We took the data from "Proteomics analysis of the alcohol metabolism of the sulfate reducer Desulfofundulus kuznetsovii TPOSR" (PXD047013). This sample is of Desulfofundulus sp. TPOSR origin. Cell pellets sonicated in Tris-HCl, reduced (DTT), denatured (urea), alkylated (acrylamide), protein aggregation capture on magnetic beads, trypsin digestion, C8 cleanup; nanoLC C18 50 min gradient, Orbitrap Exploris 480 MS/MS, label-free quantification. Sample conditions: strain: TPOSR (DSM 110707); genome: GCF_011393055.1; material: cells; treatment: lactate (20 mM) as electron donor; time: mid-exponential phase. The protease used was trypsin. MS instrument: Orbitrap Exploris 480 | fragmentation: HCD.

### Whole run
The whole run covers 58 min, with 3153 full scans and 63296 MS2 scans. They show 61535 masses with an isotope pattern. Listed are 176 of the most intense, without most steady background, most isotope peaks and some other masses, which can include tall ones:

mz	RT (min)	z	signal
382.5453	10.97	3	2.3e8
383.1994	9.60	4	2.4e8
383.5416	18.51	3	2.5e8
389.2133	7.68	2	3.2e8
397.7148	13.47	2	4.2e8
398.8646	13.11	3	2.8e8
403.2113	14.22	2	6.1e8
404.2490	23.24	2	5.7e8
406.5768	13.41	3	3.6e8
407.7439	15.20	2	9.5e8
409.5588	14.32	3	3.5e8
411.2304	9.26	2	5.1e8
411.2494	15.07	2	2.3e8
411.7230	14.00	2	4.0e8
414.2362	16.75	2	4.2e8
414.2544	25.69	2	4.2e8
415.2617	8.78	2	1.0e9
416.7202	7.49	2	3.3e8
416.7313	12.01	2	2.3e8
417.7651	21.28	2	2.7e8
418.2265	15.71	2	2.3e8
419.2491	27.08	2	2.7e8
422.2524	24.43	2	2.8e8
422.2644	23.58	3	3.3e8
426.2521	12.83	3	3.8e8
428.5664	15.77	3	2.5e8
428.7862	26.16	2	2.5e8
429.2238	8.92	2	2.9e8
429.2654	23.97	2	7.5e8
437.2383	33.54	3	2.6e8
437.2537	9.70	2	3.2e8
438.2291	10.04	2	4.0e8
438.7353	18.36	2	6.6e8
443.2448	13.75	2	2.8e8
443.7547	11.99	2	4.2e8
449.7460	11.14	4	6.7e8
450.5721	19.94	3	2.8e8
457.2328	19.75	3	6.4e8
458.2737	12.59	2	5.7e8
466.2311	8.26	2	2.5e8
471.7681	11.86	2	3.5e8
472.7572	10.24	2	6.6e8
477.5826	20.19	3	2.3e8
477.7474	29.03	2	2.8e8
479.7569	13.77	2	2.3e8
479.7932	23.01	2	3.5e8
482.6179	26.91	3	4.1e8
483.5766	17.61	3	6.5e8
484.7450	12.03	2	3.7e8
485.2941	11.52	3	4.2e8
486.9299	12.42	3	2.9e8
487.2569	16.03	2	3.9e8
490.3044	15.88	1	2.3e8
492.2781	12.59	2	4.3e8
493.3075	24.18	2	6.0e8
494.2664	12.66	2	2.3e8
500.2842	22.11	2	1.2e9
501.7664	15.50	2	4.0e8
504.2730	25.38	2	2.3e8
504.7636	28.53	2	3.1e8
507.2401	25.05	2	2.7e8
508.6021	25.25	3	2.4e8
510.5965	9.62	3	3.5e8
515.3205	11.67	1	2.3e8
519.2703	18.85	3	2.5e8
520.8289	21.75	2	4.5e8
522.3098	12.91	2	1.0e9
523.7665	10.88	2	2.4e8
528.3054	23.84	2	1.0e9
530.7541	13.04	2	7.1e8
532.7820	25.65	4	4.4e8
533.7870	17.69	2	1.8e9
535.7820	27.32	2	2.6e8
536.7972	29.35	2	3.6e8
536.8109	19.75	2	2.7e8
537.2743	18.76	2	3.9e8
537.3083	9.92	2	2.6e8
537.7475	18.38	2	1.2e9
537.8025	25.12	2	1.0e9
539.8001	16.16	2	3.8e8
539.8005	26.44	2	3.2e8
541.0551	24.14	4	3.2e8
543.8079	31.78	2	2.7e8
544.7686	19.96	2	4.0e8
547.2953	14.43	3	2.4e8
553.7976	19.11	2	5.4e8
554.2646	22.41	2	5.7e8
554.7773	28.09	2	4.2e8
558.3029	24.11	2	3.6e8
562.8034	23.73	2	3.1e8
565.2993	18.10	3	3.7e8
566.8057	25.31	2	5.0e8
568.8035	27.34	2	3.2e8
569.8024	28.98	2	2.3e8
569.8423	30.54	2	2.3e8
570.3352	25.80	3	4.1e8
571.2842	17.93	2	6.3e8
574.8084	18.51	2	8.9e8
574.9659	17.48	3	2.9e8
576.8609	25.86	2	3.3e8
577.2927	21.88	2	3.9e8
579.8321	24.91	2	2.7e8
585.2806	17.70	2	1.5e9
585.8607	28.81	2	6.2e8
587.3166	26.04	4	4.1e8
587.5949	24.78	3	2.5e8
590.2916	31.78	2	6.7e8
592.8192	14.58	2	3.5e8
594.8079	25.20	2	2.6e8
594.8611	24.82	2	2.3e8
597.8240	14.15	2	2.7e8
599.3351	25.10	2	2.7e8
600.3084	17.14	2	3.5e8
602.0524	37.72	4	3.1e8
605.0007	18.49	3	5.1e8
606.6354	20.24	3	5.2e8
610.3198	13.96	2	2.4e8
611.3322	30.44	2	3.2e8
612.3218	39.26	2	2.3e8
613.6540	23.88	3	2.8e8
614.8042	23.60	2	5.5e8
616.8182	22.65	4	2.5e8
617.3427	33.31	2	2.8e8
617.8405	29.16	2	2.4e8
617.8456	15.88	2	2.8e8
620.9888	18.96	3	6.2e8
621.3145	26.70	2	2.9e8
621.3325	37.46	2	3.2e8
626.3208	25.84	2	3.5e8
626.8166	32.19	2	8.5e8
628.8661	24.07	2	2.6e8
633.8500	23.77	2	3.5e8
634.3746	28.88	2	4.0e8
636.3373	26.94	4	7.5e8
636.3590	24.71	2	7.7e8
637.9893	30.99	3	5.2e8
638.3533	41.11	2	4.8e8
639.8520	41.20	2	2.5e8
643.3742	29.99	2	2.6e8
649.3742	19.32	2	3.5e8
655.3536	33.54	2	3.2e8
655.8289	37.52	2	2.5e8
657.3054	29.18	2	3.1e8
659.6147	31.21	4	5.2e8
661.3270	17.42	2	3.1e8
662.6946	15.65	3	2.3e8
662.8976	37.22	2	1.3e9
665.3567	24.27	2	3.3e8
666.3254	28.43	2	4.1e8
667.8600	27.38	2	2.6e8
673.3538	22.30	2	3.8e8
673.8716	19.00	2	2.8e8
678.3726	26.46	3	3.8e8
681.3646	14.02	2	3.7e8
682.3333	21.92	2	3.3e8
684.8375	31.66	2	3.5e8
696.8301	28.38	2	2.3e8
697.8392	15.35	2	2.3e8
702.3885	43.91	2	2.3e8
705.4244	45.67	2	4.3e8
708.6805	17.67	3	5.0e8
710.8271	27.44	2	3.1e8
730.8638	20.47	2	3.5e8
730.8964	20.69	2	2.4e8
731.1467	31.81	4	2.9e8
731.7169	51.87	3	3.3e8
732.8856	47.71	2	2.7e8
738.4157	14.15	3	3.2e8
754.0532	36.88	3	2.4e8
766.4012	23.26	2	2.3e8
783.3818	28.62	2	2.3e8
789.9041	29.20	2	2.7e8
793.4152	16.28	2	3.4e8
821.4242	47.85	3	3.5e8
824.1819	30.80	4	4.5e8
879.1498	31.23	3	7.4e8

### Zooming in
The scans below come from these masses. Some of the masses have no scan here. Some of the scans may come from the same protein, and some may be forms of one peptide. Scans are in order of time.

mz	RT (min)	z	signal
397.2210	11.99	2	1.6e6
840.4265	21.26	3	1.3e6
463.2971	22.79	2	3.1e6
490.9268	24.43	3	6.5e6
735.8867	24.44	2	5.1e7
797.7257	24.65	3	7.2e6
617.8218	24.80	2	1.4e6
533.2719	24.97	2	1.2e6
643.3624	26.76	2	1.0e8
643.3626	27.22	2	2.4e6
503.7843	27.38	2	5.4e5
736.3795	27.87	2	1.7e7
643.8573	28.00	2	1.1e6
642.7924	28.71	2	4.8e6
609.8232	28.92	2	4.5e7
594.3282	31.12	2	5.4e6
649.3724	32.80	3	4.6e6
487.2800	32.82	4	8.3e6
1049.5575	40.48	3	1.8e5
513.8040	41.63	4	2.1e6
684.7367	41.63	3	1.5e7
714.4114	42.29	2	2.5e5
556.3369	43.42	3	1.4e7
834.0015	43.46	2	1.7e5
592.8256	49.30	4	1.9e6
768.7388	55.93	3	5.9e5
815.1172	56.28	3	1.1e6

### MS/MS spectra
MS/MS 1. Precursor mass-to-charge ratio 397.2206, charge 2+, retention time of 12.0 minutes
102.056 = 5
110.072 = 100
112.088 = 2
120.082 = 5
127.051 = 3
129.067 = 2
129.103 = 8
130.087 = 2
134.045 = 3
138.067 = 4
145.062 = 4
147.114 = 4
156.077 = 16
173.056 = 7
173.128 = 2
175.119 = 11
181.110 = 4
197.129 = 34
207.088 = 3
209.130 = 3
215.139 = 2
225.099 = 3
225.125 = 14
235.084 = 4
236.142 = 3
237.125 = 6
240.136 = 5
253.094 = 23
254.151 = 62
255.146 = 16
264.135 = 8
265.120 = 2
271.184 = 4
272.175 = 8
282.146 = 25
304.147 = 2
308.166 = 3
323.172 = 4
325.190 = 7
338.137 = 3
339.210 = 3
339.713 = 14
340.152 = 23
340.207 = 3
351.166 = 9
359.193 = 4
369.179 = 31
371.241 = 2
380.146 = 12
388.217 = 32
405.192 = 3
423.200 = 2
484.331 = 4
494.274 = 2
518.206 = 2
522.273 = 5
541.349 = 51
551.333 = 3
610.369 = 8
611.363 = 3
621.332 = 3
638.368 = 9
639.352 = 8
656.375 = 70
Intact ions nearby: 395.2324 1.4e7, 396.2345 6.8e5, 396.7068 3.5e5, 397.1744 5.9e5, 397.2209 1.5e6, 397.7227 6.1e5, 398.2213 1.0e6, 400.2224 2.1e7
Labelled peaks:
ion	m/z
y1	175.119
y2	272.175
y3	371.241
y4	484.331
y5	541.349
y6	656.375
b2	253.094
b4	423.200
b5	522.273
y2-NH3	255.146
y6-H2O	638.368
y6-NH3	639.352
b2-H2O	235.084
b4-H2O	405.192
a2	225.099
a5	494.274
precursor-H2O(2+)	388.217
int(DG-CO)	145.062
int(DG)	173.056
int(VP)	197.129
imm(H)	110.072
imm(R-NH3)	112.088
Best hit: HDGLVPR
Confidence: 99%
Source protein: Indolepyruvate oxidoreductase subunit IorA (SAMN02745219_00227, A0A1M6APK7, Desulfofundulus thermosubterraneus) (or a close relative)

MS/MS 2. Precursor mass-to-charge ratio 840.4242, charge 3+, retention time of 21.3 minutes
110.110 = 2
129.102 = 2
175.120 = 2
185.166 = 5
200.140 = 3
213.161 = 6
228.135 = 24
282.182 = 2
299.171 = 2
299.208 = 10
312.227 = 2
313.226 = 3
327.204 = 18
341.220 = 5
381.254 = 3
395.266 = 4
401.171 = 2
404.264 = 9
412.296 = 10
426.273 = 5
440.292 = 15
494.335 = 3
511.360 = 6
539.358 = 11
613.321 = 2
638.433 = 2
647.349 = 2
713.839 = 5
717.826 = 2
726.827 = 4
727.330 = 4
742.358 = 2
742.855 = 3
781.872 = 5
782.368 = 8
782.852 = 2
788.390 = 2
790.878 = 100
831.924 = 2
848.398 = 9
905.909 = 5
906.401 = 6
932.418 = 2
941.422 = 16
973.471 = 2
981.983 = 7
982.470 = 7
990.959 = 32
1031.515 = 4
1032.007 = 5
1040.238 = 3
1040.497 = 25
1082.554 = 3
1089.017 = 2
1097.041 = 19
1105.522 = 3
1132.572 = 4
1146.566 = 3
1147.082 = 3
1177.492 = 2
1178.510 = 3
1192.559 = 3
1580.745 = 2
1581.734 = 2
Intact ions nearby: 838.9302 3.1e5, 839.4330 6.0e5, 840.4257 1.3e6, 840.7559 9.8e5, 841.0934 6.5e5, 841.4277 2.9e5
Labelled peaks:
ion	m/z
y3	404.264
y5	647.349
y9	1105.522
y10	1192.559
y12(2+)	713.839
y13(2+)	742.358
y14	1580.745
y14(2+)	790.878
y15(2+)	848.398
y16(2+)	905.909
y17(2+)	941.422
y18(2+)	990.959
y19(2+)	1040.497
y20(2+)	1097.041
y21(2+)	1146.566
b3	228.135
b4	327.204
b5	440.292
b6	539.358
b7	638.433
y1-H2O	129.102
y14-H2O(2+)	781.872
y14-NH3(2+)	782.368
y17-H2O(2+)	932.418
a3	200.140
a4	299.208
a5	412.296
a6	511.360
int(LV-CO)	185.166
int(LV)	213.161
int(VADD)	401.171
y13(2+) isotope	742.855
Best hit: GGLVLVVADDPGPHSSQNEQDTRK
Confidence: 99%
Source protein: Indolepyruvate oxidoreductase subunit IorA (SAMN02745219_00227, A0A1M6APK7, Desulfofundulus thermosubterraneus)

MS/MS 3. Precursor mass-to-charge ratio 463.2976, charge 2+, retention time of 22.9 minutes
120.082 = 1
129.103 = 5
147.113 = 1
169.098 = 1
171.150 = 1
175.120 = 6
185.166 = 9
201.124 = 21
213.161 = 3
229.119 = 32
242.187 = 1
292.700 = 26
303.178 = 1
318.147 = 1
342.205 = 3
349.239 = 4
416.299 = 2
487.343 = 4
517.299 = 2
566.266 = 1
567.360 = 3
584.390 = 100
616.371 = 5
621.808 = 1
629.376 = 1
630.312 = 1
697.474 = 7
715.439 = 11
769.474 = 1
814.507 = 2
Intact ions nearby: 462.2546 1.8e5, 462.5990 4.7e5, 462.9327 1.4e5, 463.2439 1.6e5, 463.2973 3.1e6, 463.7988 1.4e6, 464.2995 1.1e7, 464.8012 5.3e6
Labelled peaks:
ion	m/z
y1	175.120
y3	416.299
y4	487.343
y5	584.390
y5(2+)	292.700
y6	697.474
y6(2+)	349.239
b2	229.119
b3	342.205
y5-NH3	567.360
a2	201.124
int(PA)	169.098
int(LK)	242.187
Best hit: DLIPALKR
Confidence: 99%
Source protein: ATP phosphoribosyltransferase (hisG, A0A1M6IHE6, Desulfofundulus thermosubterraneus)

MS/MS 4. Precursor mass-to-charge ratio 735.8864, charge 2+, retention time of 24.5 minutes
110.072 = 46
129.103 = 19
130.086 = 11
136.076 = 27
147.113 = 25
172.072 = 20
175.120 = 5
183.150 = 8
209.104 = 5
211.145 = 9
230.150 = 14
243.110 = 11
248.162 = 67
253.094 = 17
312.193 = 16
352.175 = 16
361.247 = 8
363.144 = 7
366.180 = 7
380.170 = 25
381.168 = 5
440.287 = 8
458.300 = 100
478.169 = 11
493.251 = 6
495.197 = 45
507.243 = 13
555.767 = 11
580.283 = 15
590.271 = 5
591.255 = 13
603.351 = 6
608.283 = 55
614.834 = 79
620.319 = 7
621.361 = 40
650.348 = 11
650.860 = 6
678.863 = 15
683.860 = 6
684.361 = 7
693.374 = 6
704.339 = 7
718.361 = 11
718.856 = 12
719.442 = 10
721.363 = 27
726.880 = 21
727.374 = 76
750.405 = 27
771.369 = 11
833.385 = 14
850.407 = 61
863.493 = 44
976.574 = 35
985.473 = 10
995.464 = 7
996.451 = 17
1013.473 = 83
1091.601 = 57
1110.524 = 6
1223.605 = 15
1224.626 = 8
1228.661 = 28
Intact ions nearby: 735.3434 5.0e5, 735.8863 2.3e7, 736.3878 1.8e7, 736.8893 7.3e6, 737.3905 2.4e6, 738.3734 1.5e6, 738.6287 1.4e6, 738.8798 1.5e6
Labelled peaks:
ion	m/z
y1	147.113
y2	248.162
y3	361.247
y4	458.300
y5	621.361
y6	750.405
y7	863.493
y8	976.574
y9	1091.601
y10	1228.661
y10(2+)	614.834
y11(2+)	650.348
y12(2+)	678.863
b2	172.072
b3	243.110
b4	380.170
b5	495.197
b6	608.283
b7	721.363
b8	850.407
b9	1013.473
b9(2+)	507.243
b10	1110.524
b10(2+)	555.767
b11	1223.605
y1-H2O	129.103
y1-NH3	130.086
y2-H2O	230.150
y4-H2O	440.287
y5-H2O	603.351
b4-NH3	363.144
b5-NH3	478.169
b6-H2O	590.271
b6-NH3	591.255
b7-NH3	704.339
b8-NH3	833.385
b9-H2O	995.464
b9-NH3	996.451
a4	352.175
a6	580.283
a7	693.374
a9	985.473
precursor-H2O(2+)	726.880
precursor-NH3(2+)	727.374
int(PL-CO)	183.150
int(AH)	209.104
int(PL)	211.145
int(HD)	253.094
int(PLT)	312.193
int(HDI)	366.180
imm(H)	110.072
imm(Y)	136.076
Best hit: NGAHDIIEYPLTK
Confidence: 99%
Source protein: ATP phosphoribosyltransferase (hisG, A0A1M6IHE6, Desulfofundulus thermosubterraneus)

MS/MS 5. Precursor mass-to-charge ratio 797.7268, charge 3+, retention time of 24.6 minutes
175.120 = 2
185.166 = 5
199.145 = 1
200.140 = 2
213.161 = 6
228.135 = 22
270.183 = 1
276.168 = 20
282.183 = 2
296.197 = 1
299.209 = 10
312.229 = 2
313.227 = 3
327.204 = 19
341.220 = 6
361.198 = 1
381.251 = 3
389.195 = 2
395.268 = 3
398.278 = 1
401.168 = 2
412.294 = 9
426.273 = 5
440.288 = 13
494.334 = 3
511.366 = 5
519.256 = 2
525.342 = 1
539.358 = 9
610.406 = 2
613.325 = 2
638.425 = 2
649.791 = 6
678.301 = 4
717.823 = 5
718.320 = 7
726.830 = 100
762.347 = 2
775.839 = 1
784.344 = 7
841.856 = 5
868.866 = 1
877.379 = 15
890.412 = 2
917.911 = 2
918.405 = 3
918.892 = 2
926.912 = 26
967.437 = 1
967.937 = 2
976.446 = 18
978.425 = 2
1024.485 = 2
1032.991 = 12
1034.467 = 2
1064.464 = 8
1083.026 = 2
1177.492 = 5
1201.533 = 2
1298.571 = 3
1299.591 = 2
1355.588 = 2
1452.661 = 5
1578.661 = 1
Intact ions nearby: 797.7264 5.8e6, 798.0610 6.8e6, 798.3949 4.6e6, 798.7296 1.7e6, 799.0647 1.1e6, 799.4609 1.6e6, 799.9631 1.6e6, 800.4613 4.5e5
Against scan 2, this peptide measures about 128.09 Da lighter. Recurring here: scan 2's b3, b4, b5, b6 and b7. Moved by the same mass, divided by the ion's charge: that scan's y3 to 276.168 (y2 here), y5 to 519.256 (y4 here), y10 to 1064.464 (y9 here), y12(2+) to 649.791 (y11(2+) here), y13(2+) to 678.301 (y12(2+) here).
Labelled peaks:
ion	m/z
y1	175.120
y2	276.168
y4	519.256
y6	762.347
y7	890.412
y9	1064.464
y10	1201.533
y11	1298.571
y11(2+)	649.791
y12	1355.588
y12(2+)	678.301
y13	1452.661
y13(2+)	726.830
y14(2+)	784.344
y15(2+)	841.856
y16(2+)	877.379
y17(2+)	926.912
y18(2+)	976.446
y19(2+)	1032.991
b3	228.135
b4	327.204
b5	440.288
b6	539.358
b7	638.425
y13-H2O(2+)	717.823
y13-NH3(2+)	718.320
y14-NH3(2+)	775.839
y16-NH3(2+)	868.866
y17-H2O(2+)	917.911
y17-NH3(2+)	918.405
y18-H2O(2+)	967.437
y18-NH3(2+)	967.937
y19-NH3(2+)	1024.485
a3	200.140
a4	299.209
a5	412.294
a6	511.366
int(LV-CO)	185.166
int(VV)	199.145
int(LV)	213.161
int(GLV)	270.183
int(VLV)	312.229
int(PGPH)	389.195
int(VADD)	401.168
Best hit: GGLVLVVADDPGPHSSQNEQDTR
Confidence: 99%
Source protein: Indolepyruvate oxidoreductase subunit IorA (SAMN02745219_00227, A0A1M6APK7, Desulfofundulus thermosubterraneus)

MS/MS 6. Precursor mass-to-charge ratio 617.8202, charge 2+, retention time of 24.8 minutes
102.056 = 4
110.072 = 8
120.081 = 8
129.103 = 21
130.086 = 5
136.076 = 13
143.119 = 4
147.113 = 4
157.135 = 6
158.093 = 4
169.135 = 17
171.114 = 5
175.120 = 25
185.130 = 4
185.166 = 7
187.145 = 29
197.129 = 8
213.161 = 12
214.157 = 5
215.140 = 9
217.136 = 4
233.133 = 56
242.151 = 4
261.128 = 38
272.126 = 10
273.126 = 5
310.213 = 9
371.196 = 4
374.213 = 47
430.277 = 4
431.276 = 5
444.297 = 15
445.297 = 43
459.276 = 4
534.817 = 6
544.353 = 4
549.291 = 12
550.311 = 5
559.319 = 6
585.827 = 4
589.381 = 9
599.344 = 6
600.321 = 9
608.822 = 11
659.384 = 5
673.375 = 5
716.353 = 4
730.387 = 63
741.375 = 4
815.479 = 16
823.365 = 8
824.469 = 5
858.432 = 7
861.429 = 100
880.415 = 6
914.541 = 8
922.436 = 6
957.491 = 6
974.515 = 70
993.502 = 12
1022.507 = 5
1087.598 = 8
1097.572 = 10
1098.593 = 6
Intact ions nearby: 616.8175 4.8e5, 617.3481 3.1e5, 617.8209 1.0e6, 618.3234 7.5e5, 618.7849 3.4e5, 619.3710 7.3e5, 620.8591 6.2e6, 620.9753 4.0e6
Labelled peaks:
ion	m/z
y1	175.120
y4	430.277
y5	559.319
y7	730.387
y8	861.429
y9	974.515
y10	1087.598
b2	261.128
b3	374.213
y1-NH3	158.093
y9-NH3	957.491
b2-CH4SO	197.129
b3-CH4SO	310.213
a2	233.133
int(AI-CO)	157.135
int(AI)	185.130
imm(E)	102.056
Best hit: M[Oxidation]LLMGNEAIAR
Confidence: 99%
Source protein: Indolepyruvate oxidoreductase subunit IorA (SAMN02745219_00227, A0A1M6APK7, Desulfofundulus thermosubterraneus)

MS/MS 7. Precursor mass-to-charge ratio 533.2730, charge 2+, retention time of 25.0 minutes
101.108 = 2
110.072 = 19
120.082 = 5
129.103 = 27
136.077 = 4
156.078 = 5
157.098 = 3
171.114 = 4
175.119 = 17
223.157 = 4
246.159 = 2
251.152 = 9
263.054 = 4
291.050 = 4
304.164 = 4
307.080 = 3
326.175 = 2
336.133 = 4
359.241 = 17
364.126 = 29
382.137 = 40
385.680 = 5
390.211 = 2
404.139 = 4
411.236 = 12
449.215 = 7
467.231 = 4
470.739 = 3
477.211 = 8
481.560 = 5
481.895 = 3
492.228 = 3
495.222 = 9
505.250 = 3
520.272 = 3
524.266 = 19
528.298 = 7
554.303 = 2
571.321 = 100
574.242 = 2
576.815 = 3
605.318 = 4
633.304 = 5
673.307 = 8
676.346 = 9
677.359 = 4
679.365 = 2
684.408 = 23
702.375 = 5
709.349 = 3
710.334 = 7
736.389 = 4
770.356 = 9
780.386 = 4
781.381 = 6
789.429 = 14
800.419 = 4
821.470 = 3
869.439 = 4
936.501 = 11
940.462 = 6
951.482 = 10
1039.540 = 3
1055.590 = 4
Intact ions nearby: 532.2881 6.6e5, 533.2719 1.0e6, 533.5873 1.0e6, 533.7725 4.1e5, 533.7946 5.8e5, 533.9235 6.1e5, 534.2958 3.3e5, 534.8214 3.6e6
Labelled peaks:
ion	m/z
y1	175.119
y2	246.159
y3	359.241
y5	571.321
y6	684.408
y7	821.470
y7(2+)	411.236
y8	936.501
b3	382.137
b4	495.222
b3-H2O	364.126
b4-H2O	477.211
precursor-H2O(2+)	524.266
int(HL-CO)	223.157
int(HL)	251.152
imm(H)	110.072
Best hit: EDHLPDLAR
Confidence: 99%
Source protein: Precorrin-8X methylmutase /cobalt-precorrin 8 methylmutase (SAMN02745219_00947, A0A1M6DKG9, Desulfofundulus thermosubterraneus)

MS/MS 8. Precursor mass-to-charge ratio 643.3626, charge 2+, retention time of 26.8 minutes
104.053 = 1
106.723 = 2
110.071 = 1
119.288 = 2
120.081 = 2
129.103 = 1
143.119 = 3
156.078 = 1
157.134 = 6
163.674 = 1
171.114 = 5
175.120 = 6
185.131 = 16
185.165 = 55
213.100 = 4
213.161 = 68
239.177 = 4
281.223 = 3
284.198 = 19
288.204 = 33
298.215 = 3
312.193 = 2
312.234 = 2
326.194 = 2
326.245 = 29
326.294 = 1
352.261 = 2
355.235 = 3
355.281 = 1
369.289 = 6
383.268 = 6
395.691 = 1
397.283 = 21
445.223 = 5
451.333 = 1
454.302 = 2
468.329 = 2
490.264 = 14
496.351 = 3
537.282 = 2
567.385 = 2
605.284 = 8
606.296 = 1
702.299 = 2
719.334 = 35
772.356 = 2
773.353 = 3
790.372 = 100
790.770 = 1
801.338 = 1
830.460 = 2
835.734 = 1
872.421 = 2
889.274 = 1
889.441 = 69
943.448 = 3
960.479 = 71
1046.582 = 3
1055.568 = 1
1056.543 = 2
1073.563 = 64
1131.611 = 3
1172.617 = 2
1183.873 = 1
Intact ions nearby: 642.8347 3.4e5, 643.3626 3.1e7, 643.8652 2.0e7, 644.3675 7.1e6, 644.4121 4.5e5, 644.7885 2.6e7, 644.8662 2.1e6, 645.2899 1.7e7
Labelled peaks:
ion	m/z
y1	175.120
y2	288.204
y4	490.264
y6	719.334
y7	790.372
y7(2+)	395.691
y8	889.441
y8(2+)	445.223
y9	960.479
y10	1073.563
y10(2+)	537.282
b2	213.161
b3	326.245
b4	397.283
b5	496.351
b6	567.385
y7-H2O	772.356
y7-NH3	773.353
y8-NH3	872.421
y9-NH3	943.448
y10-NH3	1056.543
a2	185.165
a4	369.289
int(AV-CO)	143.119
int(LA-CO)	157.134
int(AV)	171.114
int(LA)	185.131
int(VLA)	284.198
int(LAVA)	355.235
int(VLAV)	383.268
Best hit: LVLAVANDSDIR
Confidence: 99%
Source protein: ATP phosphoribosyltransferase (hisG, A0A1M6IHE6, Desulfofundulus thermosubterraneus)

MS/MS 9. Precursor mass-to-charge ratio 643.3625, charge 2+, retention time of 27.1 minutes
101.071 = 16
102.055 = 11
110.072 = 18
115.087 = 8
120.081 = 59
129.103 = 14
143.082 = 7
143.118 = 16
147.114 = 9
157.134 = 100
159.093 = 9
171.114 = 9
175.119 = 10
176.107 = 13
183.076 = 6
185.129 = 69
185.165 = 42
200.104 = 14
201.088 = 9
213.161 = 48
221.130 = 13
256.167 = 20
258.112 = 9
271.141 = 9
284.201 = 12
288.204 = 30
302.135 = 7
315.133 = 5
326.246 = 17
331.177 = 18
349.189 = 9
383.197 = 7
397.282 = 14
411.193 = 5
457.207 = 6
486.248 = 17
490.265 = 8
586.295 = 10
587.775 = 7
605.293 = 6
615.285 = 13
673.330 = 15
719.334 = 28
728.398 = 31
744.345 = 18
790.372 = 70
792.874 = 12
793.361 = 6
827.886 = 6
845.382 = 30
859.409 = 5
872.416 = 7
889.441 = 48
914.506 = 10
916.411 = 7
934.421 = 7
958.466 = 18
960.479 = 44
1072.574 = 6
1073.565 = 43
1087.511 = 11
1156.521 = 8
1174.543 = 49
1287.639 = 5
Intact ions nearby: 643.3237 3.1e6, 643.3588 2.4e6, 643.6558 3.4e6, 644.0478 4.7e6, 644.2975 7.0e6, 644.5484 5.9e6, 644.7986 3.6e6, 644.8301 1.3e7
Same precursor as scan 8 and at about the same time. Shared peaks include scan 8's y1, y2, y4, y6, y7, y8, y9 and y10.
Labelled peaks:
ion	m/z
y1	175.119
y2	288.204
y4	490.265
y5	605.293
y6	719.334
y7	790.372
y8	889.441
y9	960.479
y10	1073.565
b2	213.161
b3	326.246
b4	397.282
y8-NH3	872.416
a2	185.165
Best hit: LVLAVANDSDIR
Confidence: 99%
Source protein: ATP phosphoribosyltransferase (hisG, A0A1M6IHE6, Desulfofundulus thermosubterraneus)

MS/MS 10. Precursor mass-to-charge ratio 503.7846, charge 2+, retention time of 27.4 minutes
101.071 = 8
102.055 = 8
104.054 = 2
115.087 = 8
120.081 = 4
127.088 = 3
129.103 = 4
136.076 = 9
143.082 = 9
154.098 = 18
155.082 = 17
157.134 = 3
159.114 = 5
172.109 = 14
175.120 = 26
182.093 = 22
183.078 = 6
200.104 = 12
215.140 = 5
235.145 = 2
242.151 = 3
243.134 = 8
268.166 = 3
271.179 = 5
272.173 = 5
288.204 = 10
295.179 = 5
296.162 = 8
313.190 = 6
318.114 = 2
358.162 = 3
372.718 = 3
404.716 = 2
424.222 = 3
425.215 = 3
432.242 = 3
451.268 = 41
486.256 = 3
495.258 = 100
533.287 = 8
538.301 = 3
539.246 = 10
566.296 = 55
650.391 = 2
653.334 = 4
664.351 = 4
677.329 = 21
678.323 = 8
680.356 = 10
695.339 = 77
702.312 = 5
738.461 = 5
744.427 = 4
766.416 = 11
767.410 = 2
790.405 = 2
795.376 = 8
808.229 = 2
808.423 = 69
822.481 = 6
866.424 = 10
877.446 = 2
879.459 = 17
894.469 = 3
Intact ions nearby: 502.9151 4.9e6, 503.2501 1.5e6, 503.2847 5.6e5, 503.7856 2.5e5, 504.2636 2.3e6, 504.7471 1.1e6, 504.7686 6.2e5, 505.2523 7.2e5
Labelled peaks: -
Best hit: unassigned

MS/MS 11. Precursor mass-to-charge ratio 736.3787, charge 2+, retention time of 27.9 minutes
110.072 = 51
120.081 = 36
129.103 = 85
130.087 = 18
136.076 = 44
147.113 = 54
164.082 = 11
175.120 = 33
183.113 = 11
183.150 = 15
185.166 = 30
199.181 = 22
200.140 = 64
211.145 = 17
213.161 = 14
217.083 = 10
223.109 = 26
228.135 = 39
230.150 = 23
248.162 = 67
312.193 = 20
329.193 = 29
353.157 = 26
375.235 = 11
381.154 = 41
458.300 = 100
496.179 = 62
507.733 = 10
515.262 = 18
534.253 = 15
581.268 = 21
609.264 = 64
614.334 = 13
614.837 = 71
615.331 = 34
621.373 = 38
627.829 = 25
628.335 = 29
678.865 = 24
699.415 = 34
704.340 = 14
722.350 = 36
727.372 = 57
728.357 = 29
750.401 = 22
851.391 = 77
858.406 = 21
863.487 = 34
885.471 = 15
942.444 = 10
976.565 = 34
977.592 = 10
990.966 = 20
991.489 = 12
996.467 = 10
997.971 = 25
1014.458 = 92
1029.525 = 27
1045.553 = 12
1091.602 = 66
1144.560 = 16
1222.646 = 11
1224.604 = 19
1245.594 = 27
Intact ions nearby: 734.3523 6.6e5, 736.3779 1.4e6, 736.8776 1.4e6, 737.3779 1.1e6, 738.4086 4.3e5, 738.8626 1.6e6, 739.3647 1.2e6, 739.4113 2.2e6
Relative to scan 4, the neutral mass is about 0.98 Da heavier. Shared peaks include that scan's y4, y5, y6, y7, y8, y9, y10(2+) and y12(2+). Moved by the same mass: scan 4's b4 to 381.154, b5 to 496.179, b6 to 609.264, b7 to 722.350, b8 to 851.391.
Labelled peaks:
ion	m/z
y1	147.113
y2	248.162
y4	458.300
y5	621.373
y6	750.401
y7	863.487
y8	976.565
y9	1091.602
y10(2+)	614.837
y12(2+)	678.865
b4	381.154
b5	496.179
b6	609.264
b7	722.350
b8	851.391
b9	1014.458
b9(2+)	507.733
b11	1224.604
y1-H2O	129.103
y1-NH3	130.087
y2-H2O	230.150
b7-H2O	704.340
a4	353.157
a6	581.268
precursor-H2O(2+)	727.372
int(PL-CO)	183.150
int(PL)	211.145
int(PLT)	312.193
imm(H)	110.072
imm(Y)	136.076
Best hit: N[Deamidated]GAHDIIEYPLTK
Confidence: 99%
Source protein: ATP phosphoribosyltransferase (hisG, A0A1M6IHE6, Desulfofundulus thermosubterraneus)

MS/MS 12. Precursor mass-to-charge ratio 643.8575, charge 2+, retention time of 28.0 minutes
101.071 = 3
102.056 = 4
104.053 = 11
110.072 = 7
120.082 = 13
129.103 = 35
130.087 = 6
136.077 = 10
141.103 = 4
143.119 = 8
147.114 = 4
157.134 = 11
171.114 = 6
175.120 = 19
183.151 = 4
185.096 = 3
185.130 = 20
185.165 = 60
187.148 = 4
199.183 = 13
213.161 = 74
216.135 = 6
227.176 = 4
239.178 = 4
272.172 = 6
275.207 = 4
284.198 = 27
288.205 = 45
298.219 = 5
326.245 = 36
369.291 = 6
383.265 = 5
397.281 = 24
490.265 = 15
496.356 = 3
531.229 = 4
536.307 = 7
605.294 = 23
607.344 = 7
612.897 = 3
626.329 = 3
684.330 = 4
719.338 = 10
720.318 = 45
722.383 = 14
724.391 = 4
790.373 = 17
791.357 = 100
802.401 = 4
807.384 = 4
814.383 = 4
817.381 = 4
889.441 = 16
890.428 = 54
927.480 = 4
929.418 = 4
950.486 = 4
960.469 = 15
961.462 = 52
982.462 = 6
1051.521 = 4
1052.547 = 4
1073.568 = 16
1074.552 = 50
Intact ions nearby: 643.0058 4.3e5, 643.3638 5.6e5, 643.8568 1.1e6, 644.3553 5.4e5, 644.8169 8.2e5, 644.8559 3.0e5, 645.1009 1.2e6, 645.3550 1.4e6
Compared with scan 8, this peptide measures about 0.99 Da heavier. Recurring here: that scan's b2, b3, b4, b5, y1, y2 and y4. Shifted by that mass: that scan's y6 to 720.318, y7 to 791.357, y8 to 890.428, y9 to 961.462, y10 to 1074.552.
Labelled peaks:
ion	m/z
y1	175.120
y2	288.205
y4	490.265
y5	605.294
y6	720.318
y7	791.357
y8	890.428
y9	961.462
y10	1074.552
b2	213.161
b3	326.245
b4	397.281
b5	496.356
a2	185.165
a4	369.291
int(AV-CO)	143.119
int(LA-CO)	157.134
int(AV)	171.114
int(LA)	185.130
int(VLA)	284.198
int(VLAV)	383.265
Best hit: LVLAVAN[Deamidated]DSDIR
Confidence: 99%
Source protein: ATP phosphoribosyltransferase (hisG, A0A1M6IHE6, Desulfofundulus thermosubterraneus)

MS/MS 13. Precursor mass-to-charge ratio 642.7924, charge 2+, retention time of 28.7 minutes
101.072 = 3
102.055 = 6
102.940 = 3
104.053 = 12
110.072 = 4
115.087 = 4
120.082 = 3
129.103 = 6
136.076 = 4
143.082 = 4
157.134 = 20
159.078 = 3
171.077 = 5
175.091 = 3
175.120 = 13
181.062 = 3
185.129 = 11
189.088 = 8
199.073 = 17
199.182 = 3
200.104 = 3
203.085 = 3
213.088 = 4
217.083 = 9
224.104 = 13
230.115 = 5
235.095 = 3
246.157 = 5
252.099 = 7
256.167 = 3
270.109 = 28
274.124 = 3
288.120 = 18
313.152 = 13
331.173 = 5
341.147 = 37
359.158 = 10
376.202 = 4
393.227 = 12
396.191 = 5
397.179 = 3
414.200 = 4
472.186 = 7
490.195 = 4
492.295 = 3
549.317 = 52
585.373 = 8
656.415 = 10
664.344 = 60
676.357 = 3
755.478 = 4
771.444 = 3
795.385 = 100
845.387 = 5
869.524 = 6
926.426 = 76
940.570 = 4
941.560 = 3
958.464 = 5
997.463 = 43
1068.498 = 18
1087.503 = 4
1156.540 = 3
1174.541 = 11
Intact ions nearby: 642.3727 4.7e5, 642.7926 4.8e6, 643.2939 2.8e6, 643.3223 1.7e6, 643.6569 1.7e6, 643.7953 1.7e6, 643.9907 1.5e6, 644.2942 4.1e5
Labelled peaks:
ion	m/z
y1	175.120
y2	246.157
y3	393.227
y4	492.295
y5	549.317
y6	664.344
y7	795.385
y8	926.426
y9	997.463
y10	1068.498
b2	217.083
b3	288.120
b4	359.158
b5	490.195
y3-NH3	376.202
b2-H2O	199.073
b3-H2O	270.109
b4-H2O	341.147
b5-H2O	472.186
a1	102.055
a2	189.088
int(AA-CO)	115.087
int(AA)	143.082
int(SA)	159.078
int(AM-CO)	175.091
int(AM)	203.085
int(SAA)	230.115
int(AAM)	274.124
imm(M)	104.053
imm(F)	120.082
Best hit: ESAAMMDGVFAR
Confidence: 99%
Source protein: Xaa-Pro aminopeptidase (SAMN02745219_00185, A0A1M6ALP3, Desulfofundulus thermosubterraneus)

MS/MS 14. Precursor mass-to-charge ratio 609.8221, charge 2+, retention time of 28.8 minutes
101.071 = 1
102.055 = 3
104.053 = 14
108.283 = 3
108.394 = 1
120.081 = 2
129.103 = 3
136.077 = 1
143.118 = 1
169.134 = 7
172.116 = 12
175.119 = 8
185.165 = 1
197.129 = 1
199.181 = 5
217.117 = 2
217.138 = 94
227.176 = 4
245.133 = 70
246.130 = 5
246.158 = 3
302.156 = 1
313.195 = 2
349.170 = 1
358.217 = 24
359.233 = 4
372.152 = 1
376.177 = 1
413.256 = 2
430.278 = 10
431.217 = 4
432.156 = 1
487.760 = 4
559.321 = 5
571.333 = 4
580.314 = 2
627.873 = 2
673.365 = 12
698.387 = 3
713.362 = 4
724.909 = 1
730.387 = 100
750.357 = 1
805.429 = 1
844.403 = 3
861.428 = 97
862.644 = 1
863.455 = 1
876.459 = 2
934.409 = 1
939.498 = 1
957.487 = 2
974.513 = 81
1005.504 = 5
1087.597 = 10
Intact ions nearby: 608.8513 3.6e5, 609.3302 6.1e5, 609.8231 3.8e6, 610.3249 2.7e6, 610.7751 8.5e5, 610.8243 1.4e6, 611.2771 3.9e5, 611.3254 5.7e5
Compared with scan 6, this peptide measures about 16.00 Da lighter. Recurring here: that scan's y1, y4, y5, y7, y8, y9 and y10. Moved by the same mass: scan 6's b2 to 245.133, b3 to 358.217.
Labelled peaks:
ion	m/z
y1	175.119
y2	246.158
y4	430.278
y5	559.321
y6	673.365
y7	730.387
y8	861.428
y8(2+)	431.217
y9	974.513
y9(2+)	487.760
y10	1087.597
b2	245.133
b3	358.217
y4-NH3	413.256
y7-NH3	713.362
y8-NH3	844.403
y9-NH3	957.487
a2	217.138
int(LL-CO)	199.181
int(LL)	227.176
int(LMG)	302.156
int(GNEA)	372.152
int(MGNE)	432.156
imm(E)	102.055
imm(M)	104.053
Best hit: MLLMGNEAIAR
Confidence: 99%
Source protein: Indolepyruvate oxidoreductase subunit IorA (SAMN02745219_00227, A0A1M6APK7, Desulfofundulus thermosubterraneus)

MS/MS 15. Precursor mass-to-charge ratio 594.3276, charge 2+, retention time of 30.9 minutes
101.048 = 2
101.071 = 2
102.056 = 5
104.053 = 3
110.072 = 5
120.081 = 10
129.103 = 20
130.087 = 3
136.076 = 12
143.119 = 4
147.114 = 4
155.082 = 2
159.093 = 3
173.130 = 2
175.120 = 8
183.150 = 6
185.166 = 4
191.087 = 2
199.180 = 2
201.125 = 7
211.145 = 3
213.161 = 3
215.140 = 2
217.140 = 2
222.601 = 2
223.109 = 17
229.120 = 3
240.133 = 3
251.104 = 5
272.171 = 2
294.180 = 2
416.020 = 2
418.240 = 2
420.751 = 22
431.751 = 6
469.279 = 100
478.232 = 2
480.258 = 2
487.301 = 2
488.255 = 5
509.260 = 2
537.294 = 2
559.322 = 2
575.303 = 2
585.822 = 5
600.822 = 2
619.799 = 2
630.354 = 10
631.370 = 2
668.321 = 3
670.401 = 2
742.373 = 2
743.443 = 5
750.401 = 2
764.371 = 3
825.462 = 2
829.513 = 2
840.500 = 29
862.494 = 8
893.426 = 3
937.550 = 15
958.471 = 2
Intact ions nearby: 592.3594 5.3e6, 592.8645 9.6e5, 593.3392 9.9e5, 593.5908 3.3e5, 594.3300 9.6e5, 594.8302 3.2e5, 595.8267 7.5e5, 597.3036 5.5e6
Labelled peaks:
ion	m/z
y1	175.120
y5	559.322
y6	630.354
y7	743.443
y8	840.500
y8(2+)	420.751
y9	937.550
y9(2+)	469.279
b2	251.104
a2	223.109
int(PL-CO)	183.150
int(PL)	211.145
imm(E)	102.056
imm(Y)	136.076
Best hit: SYPPLAELAAR
Confidence: 99%
Source protein: Xaa-Pro aminopeptidase (SAMN02745219_00185, A0A1M6ALP3, Desulfofundulus thermosubterraneus)

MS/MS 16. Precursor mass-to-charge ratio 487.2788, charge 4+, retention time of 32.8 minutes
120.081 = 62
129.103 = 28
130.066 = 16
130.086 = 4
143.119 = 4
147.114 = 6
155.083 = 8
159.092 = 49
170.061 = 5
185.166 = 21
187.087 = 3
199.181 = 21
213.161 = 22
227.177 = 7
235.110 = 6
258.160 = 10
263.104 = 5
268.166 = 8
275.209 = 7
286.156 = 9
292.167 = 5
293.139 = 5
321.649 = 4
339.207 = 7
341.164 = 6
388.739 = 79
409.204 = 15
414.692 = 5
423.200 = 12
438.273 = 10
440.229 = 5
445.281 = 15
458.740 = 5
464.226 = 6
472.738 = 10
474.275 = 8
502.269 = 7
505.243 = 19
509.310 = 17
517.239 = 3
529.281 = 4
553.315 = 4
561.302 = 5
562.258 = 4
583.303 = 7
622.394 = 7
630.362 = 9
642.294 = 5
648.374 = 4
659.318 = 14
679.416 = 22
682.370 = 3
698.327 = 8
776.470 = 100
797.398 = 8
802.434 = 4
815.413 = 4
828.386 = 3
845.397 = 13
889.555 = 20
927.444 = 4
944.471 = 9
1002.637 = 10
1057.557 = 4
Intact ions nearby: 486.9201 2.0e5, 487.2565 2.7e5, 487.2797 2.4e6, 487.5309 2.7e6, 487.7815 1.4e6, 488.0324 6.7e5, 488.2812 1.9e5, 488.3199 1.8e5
Labelled peaks:
ion	m/z
y1	147.114
y2	275.209
y3	438.273
y4	509.310
y5	622.394
y6	679.416
y7	776.470
y7(2+)	388.739
y8	889.555
y8(2+)	445.281
y9	1002.637
b2	263.104
b4	505.243
b6	659.318
b7	845.397
b7(2+)	423.200
b8	944.471
b8(2+)	472.738
b9	1057.557
b9(2+)	529.281
y1-H2O	129.103
y1-NH3	130.086
b5-NH3(2+)	293.139
b6-NH3	642.294
b6-NH3(2+)	321.649
b7-NH3(2+)	414.692
b8-NH3	927.444
b8-NH3(2+)	464.226
a2	235.110
int(PG)	155.083
int(VI-CO)	185.166
int(IL-CO)	199.181
int(VI)	213.161
int(IL)	227.177
int(WV-CO)	258.160
int(LPG)	268.166
int(WV)	286.156
int(YK)	292.167
int(PGLA)	339.207
int(PGW)	341.164
int(PGWV)	440.229
int(PGLAY)	502.269
int(PGWVI)	553.315
int(PGLAYK)	630.362
imm(F)	120.081
imm(W)	159.092
Best hit: FDKNPGWVILPGLAYKK
Confidence: 99%
Source protein: Indolepyruvate oxidoreductase subunit IorA (SAMN02745219_00227, A0A1M6APK7, Desulfofundulus thermosubterraneus)

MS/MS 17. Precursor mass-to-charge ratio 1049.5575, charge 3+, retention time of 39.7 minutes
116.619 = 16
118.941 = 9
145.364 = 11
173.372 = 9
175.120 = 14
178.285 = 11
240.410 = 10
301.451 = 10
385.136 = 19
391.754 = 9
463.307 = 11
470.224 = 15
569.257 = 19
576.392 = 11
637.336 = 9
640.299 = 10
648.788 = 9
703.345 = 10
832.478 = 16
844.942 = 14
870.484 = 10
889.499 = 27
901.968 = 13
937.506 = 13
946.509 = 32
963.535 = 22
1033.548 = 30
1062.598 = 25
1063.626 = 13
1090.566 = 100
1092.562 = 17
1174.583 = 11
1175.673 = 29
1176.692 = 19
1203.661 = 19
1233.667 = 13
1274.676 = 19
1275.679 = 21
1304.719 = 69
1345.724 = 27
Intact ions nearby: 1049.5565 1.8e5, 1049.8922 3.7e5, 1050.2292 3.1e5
Labelled peaks:
ion	m/z
y1	175.120
y8	832.478
y9	889.499
y10	946.509
y11	1033.548
y12	1090.566
y13	1203.661
y14	1274.676
y15	1345.724
y23(2+)	1092.562
b4	463.307
b5	576.392
b10	963.535
b11	1062.598
b12	1175.673
b13	1304.719
b17(2+)	844.942
int(PDDG)	385.136
int(PDDGIA)	569.257
y14 isotope	1275.679
Best hit: HLLVLSGGGEVIEPDDGIAAIGSGGPYALAAAR
Confidence: 99%
Source protein: ATP-dependent protease subunit HslV (hslV, A0A1M6EY26, Desulfofundulus thermosubterraneus)

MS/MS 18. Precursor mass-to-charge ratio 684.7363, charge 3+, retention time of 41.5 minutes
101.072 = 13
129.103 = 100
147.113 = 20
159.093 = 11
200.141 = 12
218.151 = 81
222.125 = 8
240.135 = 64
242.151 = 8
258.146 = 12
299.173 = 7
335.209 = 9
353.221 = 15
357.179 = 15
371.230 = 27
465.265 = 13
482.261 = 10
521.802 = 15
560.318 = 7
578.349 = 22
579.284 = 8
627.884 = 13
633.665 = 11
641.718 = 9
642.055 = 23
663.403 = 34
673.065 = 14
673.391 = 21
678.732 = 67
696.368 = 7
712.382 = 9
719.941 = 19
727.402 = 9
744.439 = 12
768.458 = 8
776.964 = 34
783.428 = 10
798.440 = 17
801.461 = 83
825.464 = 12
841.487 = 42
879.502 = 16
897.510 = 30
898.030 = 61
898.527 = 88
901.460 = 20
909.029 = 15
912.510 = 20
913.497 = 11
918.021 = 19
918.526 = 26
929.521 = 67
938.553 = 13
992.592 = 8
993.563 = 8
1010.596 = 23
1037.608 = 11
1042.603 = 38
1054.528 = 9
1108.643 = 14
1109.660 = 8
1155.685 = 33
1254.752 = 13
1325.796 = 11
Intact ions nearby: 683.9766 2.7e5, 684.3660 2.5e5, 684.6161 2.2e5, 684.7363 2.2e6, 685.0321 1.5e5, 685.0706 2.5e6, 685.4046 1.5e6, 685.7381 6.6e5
Labelled peaks:
ion	m/z
y1	147.113
y2	218.151
y5	560.318
y7	744.439
y8	801.461
y9	929.521
y9(2+)	465.265
y10	1042.603
y10(2+)	521.802
y11	1155.685
y11(2+)	578.349
y12	1254.752
y12(2+)	627.884
y13	1325.796
y13(2+)	663.403
y14(2+)	719.941
y15(2+)	776.964
y16(2+)	841.487
y17(2+)	898.030
y18(3+)	641.718
b2	258.146
b3	371.230
b6	727.402
b7	798.440
b8	897.510
b9	1010.596
b17(2+)	918.021
y1-H2O	129.103
y2-H2O	200.141
y15-NH3(2+)	768.458
b2-H2O	240.135
b3-H2O	353.221
b4-H2O	482.261
b8-H2O	879.502
b9-H2O	992.592
b9-NH3	993.563
b17-H2O(2+)	909.029
precursor-H2O(3+)	678.732
int(LQ)	242.151
int(NLA)	299.173
int(LEN)	357.179
imm(Q)	101.072
y17(2+) isotope	898.527
b17(2+) isotope	918.526
Best hit: EKLENLAVLLQGALRADAK
Confidence: 99%
Source protein: ATP phosphoribosyltransferase (hisG, A0A1M6IHE6, Desulfofundulus thermosubterraneus)

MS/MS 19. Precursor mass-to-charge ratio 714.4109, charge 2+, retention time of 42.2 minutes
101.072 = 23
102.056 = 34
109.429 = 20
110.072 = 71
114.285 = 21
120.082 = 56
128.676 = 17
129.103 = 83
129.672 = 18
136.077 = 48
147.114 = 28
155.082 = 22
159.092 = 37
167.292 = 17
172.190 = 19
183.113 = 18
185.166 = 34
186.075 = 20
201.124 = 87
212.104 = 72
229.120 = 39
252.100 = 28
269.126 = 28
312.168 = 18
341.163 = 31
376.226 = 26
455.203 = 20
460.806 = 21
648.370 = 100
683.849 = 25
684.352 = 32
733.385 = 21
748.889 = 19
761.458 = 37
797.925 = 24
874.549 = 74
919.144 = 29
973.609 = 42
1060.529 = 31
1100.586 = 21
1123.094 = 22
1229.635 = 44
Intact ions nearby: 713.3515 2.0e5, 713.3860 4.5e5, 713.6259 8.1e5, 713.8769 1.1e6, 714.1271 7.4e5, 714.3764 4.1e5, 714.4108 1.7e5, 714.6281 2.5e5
Labelled peaks:
ion	m/z
y1	147.114
y6	648.370
y7	761.458
y8	874.549
y9	973.609
b2	212.104
b3	269.126
b4	455.203
y1-H2O	129.103
b3-NH3	252.100
int(PGW)	341.163
imm(Y)	136.077
imm(W)	159.092
Best hit: NPGWVILPGLAYK
Confidence: 99%
Source protein: Indolepyruvate oxidoreductase subunit IorA (SAMN02745219_00227, A0A1M6APK7, Desulfofundulus thermosubterraneus)

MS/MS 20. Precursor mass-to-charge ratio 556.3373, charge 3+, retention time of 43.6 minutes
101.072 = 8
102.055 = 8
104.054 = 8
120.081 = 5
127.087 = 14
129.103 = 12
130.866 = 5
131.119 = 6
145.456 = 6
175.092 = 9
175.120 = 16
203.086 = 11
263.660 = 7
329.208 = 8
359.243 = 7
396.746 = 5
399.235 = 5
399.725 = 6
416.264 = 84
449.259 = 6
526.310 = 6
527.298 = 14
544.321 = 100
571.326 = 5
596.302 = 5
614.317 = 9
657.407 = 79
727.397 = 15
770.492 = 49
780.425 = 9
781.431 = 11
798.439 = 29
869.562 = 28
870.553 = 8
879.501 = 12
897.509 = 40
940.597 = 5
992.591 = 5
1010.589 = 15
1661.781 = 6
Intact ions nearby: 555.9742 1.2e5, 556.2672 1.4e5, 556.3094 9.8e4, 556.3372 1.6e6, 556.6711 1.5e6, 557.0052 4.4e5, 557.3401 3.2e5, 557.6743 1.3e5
Compared with scan 18, this peptide measures about 385.20 Da lighter. Shared peaks include that scan's b6, b7, b8 and b9. Shifted by that mass: that scan's y5 to 175.120 (y1 here), y7 to 359.243 (y3 here), y8 to 416.264 (y4 here), y9 to 544.321 (y5 here), y10 to 657.407 (y6 here).
Labelled peaks:
ion	m/z
y1	175.120
y3	359.243
y4	416.264
y5	544.321
y6	657.407
y6(2+)	329.208
y7	770.492
y8	869.562
y9	940.597
b5	614.317
b6	727.397
b7	798.439
b7(2+)	399.725
b8	897.509
b8(2+)	449.259
b9	1010.589
y4-NH3	399.235
y5-NH3	527.298
b5-H2O	596.302
b7-H2O	780.425
b8-H2O	879.501
b9-H2O	992.591
a1	102.055
imm(Q)	101.072
Best hit: EKLENLAVLLQGALR
Confidence: 99%
Source protein: ATP phosphoribosyltransferase (hisG, A0A1M6IHE6, Desulfofundulus thermosubterraneus)

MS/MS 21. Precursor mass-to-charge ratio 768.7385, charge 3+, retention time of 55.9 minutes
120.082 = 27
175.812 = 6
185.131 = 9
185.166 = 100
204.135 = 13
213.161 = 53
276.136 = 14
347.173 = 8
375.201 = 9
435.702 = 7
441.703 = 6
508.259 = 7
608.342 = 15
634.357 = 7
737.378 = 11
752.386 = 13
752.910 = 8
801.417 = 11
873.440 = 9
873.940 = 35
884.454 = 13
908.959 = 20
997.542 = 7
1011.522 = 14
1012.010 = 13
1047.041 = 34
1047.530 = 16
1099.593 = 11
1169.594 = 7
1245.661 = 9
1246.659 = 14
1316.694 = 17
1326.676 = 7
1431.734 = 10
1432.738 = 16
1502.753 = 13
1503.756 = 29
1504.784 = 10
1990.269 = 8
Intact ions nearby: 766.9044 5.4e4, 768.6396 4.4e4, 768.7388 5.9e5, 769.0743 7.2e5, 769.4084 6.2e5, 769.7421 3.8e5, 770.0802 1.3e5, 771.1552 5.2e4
Labelled peaks:
ion	m/z
y2	204.135
y5	608.342
y6	737.378
y7	884.454
y8	997.542
y10	1245.661
y11	1316.694
y12	1431.734
y13	1502.753
y14(2+)	801.417
y16(2+)	873.440
y17(2+)	908.959
b2	213.161
a2	185.166
int(AGF)	276.136
int(AGFA)	347.173
imm(F)	120.082
y12 isotope	1432.738
Best hit: VIAGFAGSVADAFTLFEKFEGK
Confidence: 90%
Lower-ranked matches: VLAGFAGSVADAFTLFEKFEGK 5%
I/L variants: identical fragment masses.
Source protein: ATP-dependent protease subunit HslV (hslV, A0A1M6EY26, Desulfofundulus thermosubterraneus)

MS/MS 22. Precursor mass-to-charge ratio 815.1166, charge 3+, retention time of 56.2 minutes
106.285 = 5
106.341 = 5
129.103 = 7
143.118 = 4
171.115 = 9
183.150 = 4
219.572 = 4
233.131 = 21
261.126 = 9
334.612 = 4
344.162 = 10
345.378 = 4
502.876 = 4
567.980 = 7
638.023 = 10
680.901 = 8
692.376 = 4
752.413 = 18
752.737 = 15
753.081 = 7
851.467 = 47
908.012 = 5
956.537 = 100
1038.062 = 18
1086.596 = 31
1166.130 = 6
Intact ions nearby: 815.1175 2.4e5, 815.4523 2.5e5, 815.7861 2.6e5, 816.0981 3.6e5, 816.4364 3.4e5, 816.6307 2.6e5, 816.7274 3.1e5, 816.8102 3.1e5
Labelled peaks:
ion	m/z
y11(2+)	680.901
y14(2+)	851.467
y15(2+)	908.012
y16(2+)	956.537
y17(2+)	1038.062
y18(2+)	1086.596
b2	171.115
a2	143.118
int(PY-CO)	233.131
int(PY)	261.126
Best hit: IGTPYPLPEDLVLEFLSRVER
Confidence: 90%
Source protein: Indolepyruvate oxidoreductase subunit IorA (SAMN02745219_00227, A0A1M6APK7, Desulfofundulus thermosubterraneus)

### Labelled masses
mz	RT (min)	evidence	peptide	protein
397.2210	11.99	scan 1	HDGLVPR	Indolepyruvate oxidoreductase subunit IorA (A0A1M6APK7) (or a close relative)
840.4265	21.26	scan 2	GGLVLVVADDPGPHSSQNEQDTRK	Indolepyruvate oxidoreductase subunit IorA (A0A1M6APK7)
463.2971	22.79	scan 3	DLIPALKR	hisG
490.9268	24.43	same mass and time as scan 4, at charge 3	NGAHDIIEYPLTK	hisG
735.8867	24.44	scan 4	NGAHDIIEYPLTK	hisG
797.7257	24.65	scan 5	GGLVLVVADDPGPHSSQNEQDTR	Indolepyruvate oxidoreductase subunit IorA (A0A1M6APK7)
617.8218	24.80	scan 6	M[Oxidation]LLMGNEAIAR	Indolepyruvate oxidoreductase subunit IorA (A0A1M6APK7)
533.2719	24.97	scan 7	EDHLPDLAR	Precorrin-8X methylmutase /cobalt-precorrin 8 methylmutase (A0A1M6DKG9)
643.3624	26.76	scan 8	LVLAVANDSDIR	hisG
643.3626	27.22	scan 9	LVLAVANDSDIR	hisG
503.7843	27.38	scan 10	unassigned	-
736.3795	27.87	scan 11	N[Deamidated]GAHDIIEYPLTK	hisG
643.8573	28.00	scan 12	LVLAVAN[Deamidated]DSDIR	hisG
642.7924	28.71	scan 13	ESAAMMDGVFAR	Xaa-Pro aminopeptidase (A0A1M6ALP3)
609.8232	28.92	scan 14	MLLMGNEAIAR	Indolepyruvate oxidoreductase subunit IorA (A0A1M6APK7)
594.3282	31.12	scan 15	SYPPLAELAAR	Xaa-Pro aminopeptidase (A0A1M6ALP3)
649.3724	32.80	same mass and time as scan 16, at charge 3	FDKNPGWVILPGLAYKK	Indolepyruvate oxidoreductase subunit IorA (A0A1M6APK7)
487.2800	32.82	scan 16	FDKNPGWVILPGLAYKK	Indolepyruvate oxidoreductase subunit IorA (A0A1M6APK7)
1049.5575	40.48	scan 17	HLLVLSGGGEVIEPDDGIAAIGSGGPYALAAAR	hslV
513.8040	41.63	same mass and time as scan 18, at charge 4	EKLENLAVLLQGALRADAK	hisG
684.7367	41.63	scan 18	EKLENLAVLLQGALRADAK	hisG
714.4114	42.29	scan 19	NPGWVILPGLAYK	Indolepyruvate oxidoreductase subunit IorA (A0A1M6APK7)
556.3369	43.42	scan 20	EKLENLAVLLQGALR	hisG
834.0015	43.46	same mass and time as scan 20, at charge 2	EKLENLAVLLQGALR	hisG
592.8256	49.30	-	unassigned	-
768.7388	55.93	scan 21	VIAGFAGSVADAFTLFEKFEGK	hslV
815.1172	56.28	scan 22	IGTPYPLPEDLVLEFLSRVER	Indolepyruvate oxidoreductase subunit IorA (A0A1M6APK7)

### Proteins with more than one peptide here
- Scans 1, 2, 5, 6, 14, 16, 19 and 22: 7 peptides of Indolepyruvate oxidoreductase subunit IorA (SAMN02745219_00227, A0A1M6APK7, Desulfofundulus thermosubterraneus). These scans cover residues 7-17, 102-125, 190-206, 263-283 and 315-321 of its 606 residues. 1 of the peptides could also come from a close relative.
- Scans 3, 4, 8, 9, 11, 12, 18 and 20: 5 peptides of ATP phosphoribosyltransferase (hisG, A0A1M6IHE6, Desulfofundulus thermosubterraneus). These scans cover residues 97-108, 199-217 and 266-286 of its 289 residues.
- Scans 13 and 15: 2 peptides of Xaa-Pro aminopeptidase (SAMN02745219_00185, A0A1M6ALP3, Desulfofundulus thermosubterraneus). These scans cover residues 2-12 and 147-158 of its 393 residues.
- Scans 17 and 21: 2 peptides of ATP-dependent protease subunit HslV (hslV, A0A1M6EY26, Desulfofundulus thermosubterraneus). These scans cover residues 47-68 and 107-139 of its 176 residues.